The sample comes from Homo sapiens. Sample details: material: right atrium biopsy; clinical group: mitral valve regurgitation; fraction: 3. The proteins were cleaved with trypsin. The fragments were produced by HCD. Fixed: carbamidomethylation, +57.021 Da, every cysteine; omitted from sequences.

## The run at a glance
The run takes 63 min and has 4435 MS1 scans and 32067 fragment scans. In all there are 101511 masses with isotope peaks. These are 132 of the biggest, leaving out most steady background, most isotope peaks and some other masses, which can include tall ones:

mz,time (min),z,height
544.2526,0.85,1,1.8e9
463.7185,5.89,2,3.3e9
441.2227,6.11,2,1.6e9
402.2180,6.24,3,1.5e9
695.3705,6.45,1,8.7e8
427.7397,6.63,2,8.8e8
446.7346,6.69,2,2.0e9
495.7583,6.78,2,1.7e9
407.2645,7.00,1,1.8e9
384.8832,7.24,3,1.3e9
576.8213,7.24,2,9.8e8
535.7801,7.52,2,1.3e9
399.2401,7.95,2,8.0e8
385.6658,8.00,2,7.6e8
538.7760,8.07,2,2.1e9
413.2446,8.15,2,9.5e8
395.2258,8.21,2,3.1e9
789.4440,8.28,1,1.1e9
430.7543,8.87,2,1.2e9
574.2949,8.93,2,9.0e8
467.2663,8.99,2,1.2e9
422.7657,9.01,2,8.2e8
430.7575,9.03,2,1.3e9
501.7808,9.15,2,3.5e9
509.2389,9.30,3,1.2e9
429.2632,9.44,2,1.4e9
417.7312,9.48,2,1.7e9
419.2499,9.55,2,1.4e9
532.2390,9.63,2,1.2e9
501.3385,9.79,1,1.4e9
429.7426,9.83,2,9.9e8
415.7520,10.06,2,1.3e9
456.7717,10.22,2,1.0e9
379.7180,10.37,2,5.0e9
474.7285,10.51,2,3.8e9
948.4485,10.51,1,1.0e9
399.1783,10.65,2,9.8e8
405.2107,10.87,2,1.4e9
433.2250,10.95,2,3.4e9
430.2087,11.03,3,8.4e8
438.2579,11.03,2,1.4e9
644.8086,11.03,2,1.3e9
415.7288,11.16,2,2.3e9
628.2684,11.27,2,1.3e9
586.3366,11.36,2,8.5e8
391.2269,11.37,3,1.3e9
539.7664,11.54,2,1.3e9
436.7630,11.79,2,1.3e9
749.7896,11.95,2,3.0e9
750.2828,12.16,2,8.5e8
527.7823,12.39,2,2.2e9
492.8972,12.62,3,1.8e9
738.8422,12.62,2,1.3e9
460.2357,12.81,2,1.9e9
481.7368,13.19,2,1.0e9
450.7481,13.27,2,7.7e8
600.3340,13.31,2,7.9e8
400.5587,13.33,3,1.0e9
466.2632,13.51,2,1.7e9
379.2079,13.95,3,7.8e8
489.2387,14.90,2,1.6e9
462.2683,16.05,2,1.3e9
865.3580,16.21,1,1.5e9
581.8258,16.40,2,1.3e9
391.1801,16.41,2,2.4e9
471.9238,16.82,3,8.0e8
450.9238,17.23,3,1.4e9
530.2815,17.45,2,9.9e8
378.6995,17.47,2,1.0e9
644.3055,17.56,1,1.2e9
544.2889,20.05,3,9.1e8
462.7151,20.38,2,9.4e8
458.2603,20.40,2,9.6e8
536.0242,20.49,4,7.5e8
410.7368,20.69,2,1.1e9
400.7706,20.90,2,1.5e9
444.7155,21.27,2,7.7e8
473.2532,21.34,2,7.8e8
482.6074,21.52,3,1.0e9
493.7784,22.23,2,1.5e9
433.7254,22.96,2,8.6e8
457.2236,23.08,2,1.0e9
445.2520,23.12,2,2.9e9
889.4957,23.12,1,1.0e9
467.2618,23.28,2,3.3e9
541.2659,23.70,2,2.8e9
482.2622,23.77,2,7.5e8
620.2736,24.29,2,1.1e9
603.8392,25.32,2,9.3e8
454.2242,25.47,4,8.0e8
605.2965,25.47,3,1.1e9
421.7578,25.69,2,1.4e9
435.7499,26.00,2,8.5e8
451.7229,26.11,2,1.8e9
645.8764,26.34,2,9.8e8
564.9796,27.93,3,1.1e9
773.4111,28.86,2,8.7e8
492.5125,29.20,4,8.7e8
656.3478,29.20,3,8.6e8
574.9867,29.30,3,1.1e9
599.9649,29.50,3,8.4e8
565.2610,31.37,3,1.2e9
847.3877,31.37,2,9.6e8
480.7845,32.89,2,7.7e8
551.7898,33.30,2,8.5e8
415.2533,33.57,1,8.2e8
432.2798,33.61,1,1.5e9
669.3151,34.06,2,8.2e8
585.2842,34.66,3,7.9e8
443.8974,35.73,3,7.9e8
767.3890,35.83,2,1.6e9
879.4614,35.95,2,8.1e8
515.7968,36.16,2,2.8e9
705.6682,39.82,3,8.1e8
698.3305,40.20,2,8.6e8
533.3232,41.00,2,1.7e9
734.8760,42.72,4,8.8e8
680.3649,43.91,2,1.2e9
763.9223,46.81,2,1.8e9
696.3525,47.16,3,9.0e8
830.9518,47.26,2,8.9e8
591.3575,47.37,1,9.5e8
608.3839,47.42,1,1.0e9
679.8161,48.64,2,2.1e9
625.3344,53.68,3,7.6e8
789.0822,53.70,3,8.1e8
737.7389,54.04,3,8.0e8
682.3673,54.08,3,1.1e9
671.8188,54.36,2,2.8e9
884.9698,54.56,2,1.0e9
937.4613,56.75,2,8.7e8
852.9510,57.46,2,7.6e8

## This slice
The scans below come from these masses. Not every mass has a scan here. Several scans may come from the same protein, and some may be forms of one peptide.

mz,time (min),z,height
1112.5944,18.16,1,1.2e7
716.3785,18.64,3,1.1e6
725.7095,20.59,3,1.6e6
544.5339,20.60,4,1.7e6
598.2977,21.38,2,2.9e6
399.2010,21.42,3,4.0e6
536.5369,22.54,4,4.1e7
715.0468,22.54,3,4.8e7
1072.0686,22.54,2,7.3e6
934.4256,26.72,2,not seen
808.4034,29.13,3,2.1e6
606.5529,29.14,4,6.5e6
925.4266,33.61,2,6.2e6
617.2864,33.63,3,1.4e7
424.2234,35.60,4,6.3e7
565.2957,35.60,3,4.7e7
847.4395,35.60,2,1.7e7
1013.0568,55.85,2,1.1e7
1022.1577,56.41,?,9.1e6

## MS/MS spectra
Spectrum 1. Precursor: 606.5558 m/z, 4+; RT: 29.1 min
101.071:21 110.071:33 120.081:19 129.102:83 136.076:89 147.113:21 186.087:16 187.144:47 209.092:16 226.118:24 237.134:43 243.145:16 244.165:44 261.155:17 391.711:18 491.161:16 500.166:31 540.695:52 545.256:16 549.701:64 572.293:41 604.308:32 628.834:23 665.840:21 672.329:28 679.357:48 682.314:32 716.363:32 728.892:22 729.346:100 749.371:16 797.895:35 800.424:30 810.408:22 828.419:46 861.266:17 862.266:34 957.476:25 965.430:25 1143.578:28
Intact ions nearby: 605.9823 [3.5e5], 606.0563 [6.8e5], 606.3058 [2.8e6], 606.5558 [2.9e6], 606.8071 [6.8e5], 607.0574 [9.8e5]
Leading candidate: NKYGSETGQVTISVFKHGDEPK via the M+2 peak (very high, 98%)
Peak assignments:
147.113	y1 +K
244.165	y2 +P
545.256	y5 +GDE
682.314	y6 +H
810.408	y7 +K
957.476	y8 +F
1143.578	y10 +SV
572.293	y10++
628.834	y11++ +I
679.357	y12++ +T
728.892	y13++ +V
243.145	b2 +NK
965.430	b9
129.102	y1-H2O
226.118	b2-NH3
797.895	b15-NH3++
186.087	internal-GQ
101.071	immonium Q
110.071	immonium H
120.081	immonium F
136.076	immonium Y

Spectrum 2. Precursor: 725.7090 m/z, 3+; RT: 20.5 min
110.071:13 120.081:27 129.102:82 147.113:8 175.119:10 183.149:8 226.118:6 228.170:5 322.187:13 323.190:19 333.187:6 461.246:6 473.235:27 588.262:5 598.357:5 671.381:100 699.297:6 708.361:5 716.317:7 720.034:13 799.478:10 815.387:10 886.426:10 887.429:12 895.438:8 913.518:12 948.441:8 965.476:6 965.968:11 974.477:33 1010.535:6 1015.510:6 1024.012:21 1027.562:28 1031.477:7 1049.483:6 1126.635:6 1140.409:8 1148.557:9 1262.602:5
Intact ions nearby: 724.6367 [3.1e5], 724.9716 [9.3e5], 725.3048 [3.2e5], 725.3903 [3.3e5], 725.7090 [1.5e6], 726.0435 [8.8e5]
Leading candidate: KVGTSEW(+31.99)QTVNNKPIQGTR (high, 85%); alternatively none of these (very low, 15%)
Peak assignments:
175.119	y1 +R
333.187	y3 +GT
461.246	y4 +Q
671.381	y6 +PI
799.478	y7 +K
913.518	y8 +N
1027.562	y9 +N
1126.635	y10 +V
895.438	y15++
974.477	y17++ +GT
1024.012	y18++ +V
228.170	b2 +KV
948.441	b8
1049.483	b9 +T
1148.557	b10 +V
1262.602	b11 +N
1010.535	y9-NH3
965.476	y17-H2O++
965.968	y17-NH3++
1031.477	b9-H2O
720.034	precursor-NH3+++

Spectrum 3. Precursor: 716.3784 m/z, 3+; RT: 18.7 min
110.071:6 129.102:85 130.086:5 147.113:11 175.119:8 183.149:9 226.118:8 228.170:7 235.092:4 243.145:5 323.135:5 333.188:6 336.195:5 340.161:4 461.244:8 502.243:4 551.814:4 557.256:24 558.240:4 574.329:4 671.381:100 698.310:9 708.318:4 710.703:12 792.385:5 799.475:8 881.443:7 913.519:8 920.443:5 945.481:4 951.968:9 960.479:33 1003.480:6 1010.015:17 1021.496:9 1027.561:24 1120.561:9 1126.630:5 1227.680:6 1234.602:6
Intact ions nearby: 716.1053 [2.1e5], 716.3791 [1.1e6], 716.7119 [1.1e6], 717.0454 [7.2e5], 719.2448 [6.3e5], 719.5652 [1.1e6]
Compared with scan 2, the neutral mass is about 27.99 Da lighter. Recurring here: scan 2's y1, y3, y4, y6, y7, y8, y9 and y10. Moved by the same mass, divided by the ion's charge: that scan's b8 to 920.443, b9 to 1021.496, b10 to 1120.561, b11 to 1234.602, y15++ to 881.443.
Leading candidate: KVGTSEW(+3.99)QTVNNKPIQGTR (high, 85%); alternatively none of these (very low, 15%)
Peak assignments:
175.119	y1 +R
333.188	y3 +GT
461.244	y4 +Q
574.329	y5 +I
671.381	y6 +P
336.195	y6++
799.475	y7 +K
913.519	y8 +N
1027.561	y9 +N
1126.630	y10 +V
1227.680	y11 +T
881.443	y15++
960.479	y17++ +GT
1010.015	y18++ +V
228.170	b2 +KV
792.385	b7
920.443	b8 +Q
1021.496	b9 +T
1120.561	b10 +V
1234.602	b11 +N
951.968	y17-NH3++
1003.480	b9-H2O
502.243	b9-H2O++
710.703	precursor-NH3+++
243.145	internal-NK

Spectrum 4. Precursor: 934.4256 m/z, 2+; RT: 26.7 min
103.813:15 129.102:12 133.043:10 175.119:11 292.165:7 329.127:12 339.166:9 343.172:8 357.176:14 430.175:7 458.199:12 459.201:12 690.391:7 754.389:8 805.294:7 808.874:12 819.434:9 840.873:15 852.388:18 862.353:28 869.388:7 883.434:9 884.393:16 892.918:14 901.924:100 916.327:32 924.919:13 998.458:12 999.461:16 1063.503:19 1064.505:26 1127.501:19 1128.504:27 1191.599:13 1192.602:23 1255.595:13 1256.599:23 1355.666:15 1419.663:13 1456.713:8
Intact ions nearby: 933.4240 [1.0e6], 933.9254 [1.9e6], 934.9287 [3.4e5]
Leading candidate: VSCTYKEDEGLYM(+15.99)VR via the M+2 peak (high, 90%)
Peak assignments:
175.119	y1 +R
754.389	y6
883.434	y7 +E
998.458	y8 +D
1127.501	y9 +E
1255.595	y10 +K
690.391	y6-CH4SO
819.434	y7-CH4SO
1063.503	y9-CH4SO
1191.599	y10-CH4SO
329.127	b3-H2O
430.175	b4-H2O
133.043	immonium C(cam)
999.461	y8 M+1
1064.505	y9-CH4SO M+1
1128.504	y9 M+1
1192.602	y10-CH4SO M+1
1256.599	y10 M+1

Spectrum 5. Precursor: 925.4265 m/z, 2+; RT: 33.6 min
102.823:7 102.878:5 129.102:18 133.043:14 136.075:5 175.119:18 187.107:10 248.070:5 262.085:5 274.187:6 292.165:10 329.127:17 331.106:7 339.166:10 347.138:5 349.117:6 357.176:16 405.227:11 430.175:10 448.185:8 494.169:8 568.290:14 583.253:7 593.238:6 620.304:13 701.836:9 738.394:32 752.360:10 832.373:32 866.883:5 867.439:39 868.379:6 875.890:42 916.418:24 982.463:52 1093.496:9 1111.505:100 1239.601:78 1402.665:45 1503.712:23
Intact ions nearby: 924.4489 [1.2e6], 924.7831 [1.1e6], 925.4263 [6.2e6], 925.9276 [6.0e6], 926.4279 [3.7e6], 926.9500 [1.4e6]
Leading candidate: VSCTYKEDEGLYMVR (very high, 99%)
Peak assignments:
175.119	y1 +R
274.187	y2 +V
405.227	y3 +M
568.290	y4 +Y
738.394	y6 +GL
867.439	y7 +E
982.463	y8 +D
1111.505	y9 +E
1239.601	y10 +K
620.304	y10++
1402.665	y11 +Y
701.836	y11++
1503.712	y12 +T
752.360	y12++
832.373	y13++ +C
875.890	y14++ +S
187.107	b2 +VS
347.138	b3 +C
448.185	b4 +T
868.379	b7 +YKE
1093.496	y9-H2O
866.883	y14-H2O++
329.127	b3-H2O
430.175	b4-H2O
593.238	b5-H2O
916.418	precursor-H2O++
248.070	internal-SC
262.085	internal-CT
292.165	internal-YK
331.106	internal-SCT-H2O
349.117	internal-SCT
133.043	immonium C(cam)
136.075	immonium Y

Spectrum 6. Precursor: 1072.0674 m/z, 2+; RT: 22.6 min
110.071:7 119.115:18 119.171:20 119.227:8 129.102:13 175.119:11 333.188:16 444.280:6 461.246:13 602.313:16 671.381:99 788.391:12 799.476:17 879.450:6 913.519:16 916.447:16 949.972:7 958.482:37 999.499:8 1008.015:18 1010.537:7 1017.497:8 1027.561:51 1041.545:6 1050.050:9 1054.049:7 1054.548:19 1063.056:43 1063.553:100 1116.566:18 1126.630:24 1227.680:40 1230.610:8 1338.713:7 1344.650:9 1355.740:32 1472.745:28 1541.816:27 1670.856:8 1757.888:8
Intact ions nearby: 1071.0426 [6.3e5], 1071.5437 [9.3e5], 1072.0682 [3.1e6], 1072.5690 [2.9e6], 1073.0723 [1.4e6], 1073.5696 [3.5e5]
Compared with scan 3, this peptide measures about 3.99 Da lighter. Recurring here: that scan's y3, y4, y6, y7, y8, y9, y10 and y11. Shifted by that mass: scan 3's b7 to 788.391, b8 to 916.447, b9 to 1017.497, b10 to 1116.566, b11 to 1230.610.
Leading candidate: KVGTSEWQTVNNKPIQGTR (very high, 99%)
Peak assignments:
175.119	y1 +R
333.188	y3 +GT
461.246	y4 +Q
671.381	y6 +PI
799.476	y7 +K
913.519	y8 +N
1027.561	y9 +N
1126.630	y10 +V
1227.680	y11 +T
1355.740	y12 +Q
1541.816	y13 +W
1670.856	y14 +E
1757.888	y15 +S
879.450	y15++
958.482	y17++ +GT
1008.015	y18++ +V
602.313	b6
788.391	b7 +W
916.447	b8 +Q
1017.497	b9 +T
1116.566	b10 +V
1230.610	b11 +N
1344.650	b12 +N
1472.745	b13 +K
1010.537	y9-NH3
1338.713	y12-NH3
949.972	y17-NH3++
1063.056	precursor-H2O++
1063.553	precursor-NH3++

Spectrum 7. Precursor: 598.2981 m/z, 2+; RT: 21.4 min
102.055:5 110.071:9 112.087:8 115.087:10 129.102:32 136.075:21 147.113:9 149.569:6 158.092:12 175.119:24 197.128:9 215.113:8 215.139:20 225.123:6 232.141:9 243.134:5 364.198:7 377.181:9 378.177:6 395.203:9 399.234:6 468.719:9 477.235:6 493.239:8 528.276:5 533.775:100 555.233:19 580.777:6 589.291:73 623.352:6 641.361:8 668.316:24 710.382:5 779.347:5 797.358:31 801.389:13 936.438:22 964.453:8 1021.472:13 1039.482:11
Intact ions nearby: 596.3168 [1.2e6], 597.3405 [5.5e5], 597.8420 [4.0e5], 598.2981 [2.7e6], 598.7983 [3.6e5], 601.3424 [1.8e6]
Leading candidate: ELRELCYGR (very high, 99%)
Peak assignments:
175.119	y1 +R
232.141	y2 +G
395.203	y3 +Y
555.233	y4 +C
668.316	y5 +L
797.358	y6 +E
477.235	y7++ +R
533.775	y8++ +L
243.134	b2 +EL
399.234	b3 +R
528.276	b4 +E
641.361	b5 +L
801.389	b6 +C
964.453	b7 +Y
1021.472	b8 +G
158.092	y1-NH3
215.113	y2-NH3
378.177	y3-NH3
779.347	y6-H2O
936.438	y7-NH3
468.719	y7-NH3++
225.123	b2-H2O
623.352	b5-H2O
102.055	a1
215.139	a2
589.291	precursor-H2O++
112.087	immonium R-NH3
136.075	immonium Y

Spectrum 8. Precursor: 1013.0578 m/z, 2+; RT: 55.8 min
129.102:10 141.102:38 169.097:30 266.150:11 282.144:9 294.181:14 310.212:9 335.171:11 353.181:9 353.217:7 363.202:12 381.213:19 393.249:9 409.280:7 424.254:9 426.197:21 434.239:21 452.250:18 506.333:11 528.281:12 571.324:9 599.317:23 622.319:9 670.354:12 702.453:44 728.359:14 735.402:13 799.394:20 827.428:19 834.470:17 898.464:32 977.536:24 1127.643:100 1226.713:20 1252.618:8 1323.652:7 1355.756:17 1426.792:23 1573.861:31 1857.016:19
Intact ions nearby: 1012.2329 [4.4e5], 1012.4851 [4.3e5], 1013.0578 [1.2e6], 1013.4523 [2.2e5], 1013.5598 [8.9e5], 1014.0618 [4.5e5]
Leading candidate: APPSVFAEVPQAQ(+0.98)PVLVFK (low, 55%); alternatively APPSVFAEVPQ(+0.98)AQPVLVFK (low, 40%)
These differ only in where the modification sits.
Peak assignments for the leading candidate:
294.181	y2 +FK
393.249	y3 +V
506.333	y4 +L
702.453	y6 +PV
1127.643	y10
1226.713	y11 +V
1355.756	y12 +E
1426.792	y13 +A
1573.861	y14 +F
1857.016	y17 +PSV
977.536	y18++ +P
169.097	b2 +AP
266.150	b3 +P
353.181	b4 +S
452.250	b5 +V
599.317	b6 +F
670.354	b7 +A
799.394	b8 +E
898.464	b9 +V
1323.652	b13
129.102	y1-H2O
335.171	b4-H2O
434.239	b5-H2O
141.102	a2
424.254	a5
571.324	a6
282.144	internal-PPS
310.212	internal-PVL
381.213	internal-PPSV
409.280	internal-PVLV
426.197	internal-PQAQ(+0.98)
528.281	internal-PPSVF
622.319	internal-PQAQ(+0.98)PV

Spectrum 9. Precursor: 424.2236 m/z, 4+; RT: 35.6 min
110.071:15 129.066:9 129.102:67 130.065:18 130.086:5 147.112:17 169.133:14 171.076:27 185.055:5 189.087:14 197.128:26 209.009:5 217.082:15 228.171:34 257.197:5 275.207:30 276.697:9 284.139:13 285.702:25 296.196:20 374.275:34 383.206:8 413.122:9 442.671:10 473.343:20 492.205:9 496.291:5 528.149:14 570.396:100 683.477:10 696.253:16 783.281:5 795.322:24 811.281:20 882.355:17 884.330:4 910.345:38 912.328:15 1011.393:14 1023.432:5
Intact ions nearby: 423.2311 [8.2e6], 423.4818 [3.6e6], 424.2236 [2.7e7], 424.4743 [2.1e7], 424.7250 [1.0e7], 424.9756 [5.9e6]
Leading candidate: TDDCHPWVLPVVKK (very high, 99%)
Peak assignments:
147.112	y1 +K
275.207	y2 +K
374.275	y3 +V
473.343	y4 +V
570.396	y5 +P
285.702	y5++
683.477	y6 +L
217.082	b2 +TD
912.328	b7
1011.393	b8 +V
129.102	y1-H2O
130.086	y1-NH3
257.197	y2-H2O
189.087	a2
884.330	a7
169.133	internal-PV-CO
197.128	internal-PV
228.171	internal-VK
284.139	internal-PW
296.196	internal-PVV
383.206	internal-PWV
413.122	internal-DCH
496.291	internal-PWVL
528.149	internal-DDCH
110.071	immonium H

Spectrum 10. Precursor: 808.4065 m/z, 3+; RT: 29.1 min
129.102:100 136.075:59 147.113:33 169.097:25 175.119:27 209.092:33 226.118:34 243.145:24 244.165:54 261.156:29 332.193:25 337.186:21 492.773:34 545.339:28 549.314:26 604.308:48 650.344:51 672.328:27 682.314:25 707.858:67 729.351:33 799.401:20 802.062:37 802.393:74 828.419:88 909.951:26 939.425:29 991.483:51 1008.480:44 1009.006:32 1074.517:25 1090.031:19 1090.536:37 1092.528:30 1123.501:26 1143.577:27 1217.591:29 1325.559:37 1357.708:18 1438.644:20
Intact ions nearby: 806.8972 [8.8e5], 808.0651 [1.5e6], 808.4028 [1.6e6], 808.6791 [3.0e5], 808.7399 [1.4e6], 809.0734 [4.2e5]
Leading candidate: NKYGSETGQVTISVFKHGDEPK via the M+2 peak (high, 85%); alternatively NKYGSETGQ(+0.98)VTISVFKHGDEPK via the M+1 peak (very low, 5%)
Either deamidation, or the instrument picked a heavier isotope.
Peak assignments for the leading candidate:
147.113	y1 +K
244.165	y2 +P
682.314	y6
1143.577	y10
1357.708	y12 +TI
1090.031	y20++
243.145	b2 +NK
129.102	y1-H2O
226.118	b2-NH3
802.062	precursor-NH3+++
136.075	immonium Y
802.393	precursor-NH3+++ M+1
1090.536	y20++ M+1

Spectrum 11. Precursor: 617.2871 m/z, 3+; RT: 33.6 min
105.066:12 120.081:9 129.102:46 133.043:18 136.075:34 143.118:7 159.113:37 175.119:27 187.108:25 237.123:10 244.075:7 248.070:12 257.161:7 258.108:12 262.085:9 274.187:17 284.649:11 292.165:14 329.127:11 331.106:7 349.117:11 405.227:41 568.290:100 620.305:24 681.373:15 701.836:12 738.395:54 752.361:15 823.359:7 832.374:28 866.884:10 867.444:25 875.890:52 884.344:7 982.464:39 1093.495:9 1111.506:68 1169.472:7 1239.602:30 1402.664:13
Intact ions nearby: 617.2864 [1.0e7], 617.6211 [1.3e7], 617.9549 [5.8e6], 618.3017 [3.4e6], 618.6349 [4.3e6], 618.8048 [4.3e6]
Same neutral mass as scan 5, in a different charge state and at about the same time. Recurring here: that scan's y9, y10, y10++, y11, y11++, y12++, y13++ and y14++.
Leading candidate: VSCTYKEDEGLYMVR (very high, 99%)
Peak assignments:
175.119	y1 +R
274.187	y2 +V
405.227	y3 +M
568.290	y4 +Y
284.649	y4++
681.373	y5 +L
738.395	y6 +G
867.444	y7 +E
982.464	y8 +D
1111.506	y9 +E
1239.602	y10 +K
620.305	y10++
1402.664	y11 +Y
701.836	y11++
752.361	y12++ +T
832.374	y13++ +C
875.890	y14++ +S
187.108	b2 +VS
1169.472	b10
257.161	y2-NH3
1093.495	y9-H2O
866.884	y14-H2O++
329.127	b3-H2O
159.113	a2
244.075	internal-CT-H2O
248.070	internal-SC
262.085	internal-CT
292.165	internal-YK
331.106	internal-SCT-H2O
349.117	internal-SCT
133.043	immonium C(cam)
136.075	immonium Y

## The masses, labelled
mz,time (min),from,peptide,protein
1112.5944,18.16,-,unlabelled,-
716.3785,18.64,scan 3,KVGTSEW(+3.99)QTVNNKPIQGTR,MYOM3
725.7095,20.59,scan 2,KVGTSEW(+31.99)QTVNNKPIQGTR,MYOM3
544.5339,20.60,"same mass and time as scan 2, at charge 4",KVGTSEW(+31.99)QTVNNKPIQGTR,MYOM3
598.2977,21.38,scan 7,ELRELCYGR,MYOM3
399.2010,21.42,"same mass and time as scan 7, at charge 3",ELRELCYGR,MYOM3
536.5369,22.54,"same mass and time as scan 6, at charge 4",KVGTSEWQTVNNKPIQGTR,MYOM3
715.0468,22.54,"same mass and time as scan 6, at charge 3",KVGTSEWQTVNNKPIQGTR,MYOM3
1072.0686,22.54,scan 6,KVGTSEWQTVNNKPIQGTR,MYOM3
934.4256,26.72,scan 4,VSCTYKEDEGLYM(+15.99)VR via the M+2 peak,MYOM3
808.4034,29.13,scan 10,NKYGSETGQVTISVFKHGDEPK via the M+2 peak,MYOM3
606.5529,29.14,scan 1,NKYGSETGQVTISVFKHGDEPK via the M+2 peak,MYOM3
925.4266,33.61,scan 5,VSCTYKEDEGLYMVR,MYOM3
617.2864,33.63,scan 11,VSCTYKEDEGLYMVR,MYOM3
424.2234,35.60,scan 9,TDDCHPWVLPVVKK,GOT1
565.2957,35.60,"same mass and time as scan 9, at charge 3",TDDCHPWVLPVVKK,GOT1
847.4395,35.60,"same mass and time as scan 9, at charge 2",TDDCHPWVLPVVKK,GOT1
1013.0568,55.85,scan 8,APPSVFAEVPQAQ(+0.98)PVLVFK (site uncertain),GOT1
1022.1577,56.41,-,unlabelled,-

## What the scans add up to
- Scans 1, 2, 3, 4, 5, 6, 7, 10 and 11: 4 peptides of Myomesin-3 (MYOM3, Q5VTT5). These scans cover residues 144-152, 332-346, 639-657 and 1411-1432 of its 1437 residues.
- Scans 8 and 9: 2 peptides of Aspartate aminotransferase, cytoplasmic (GOT1, P17174). These scans cover residues 2-20 and 43-56 of its 413 residues.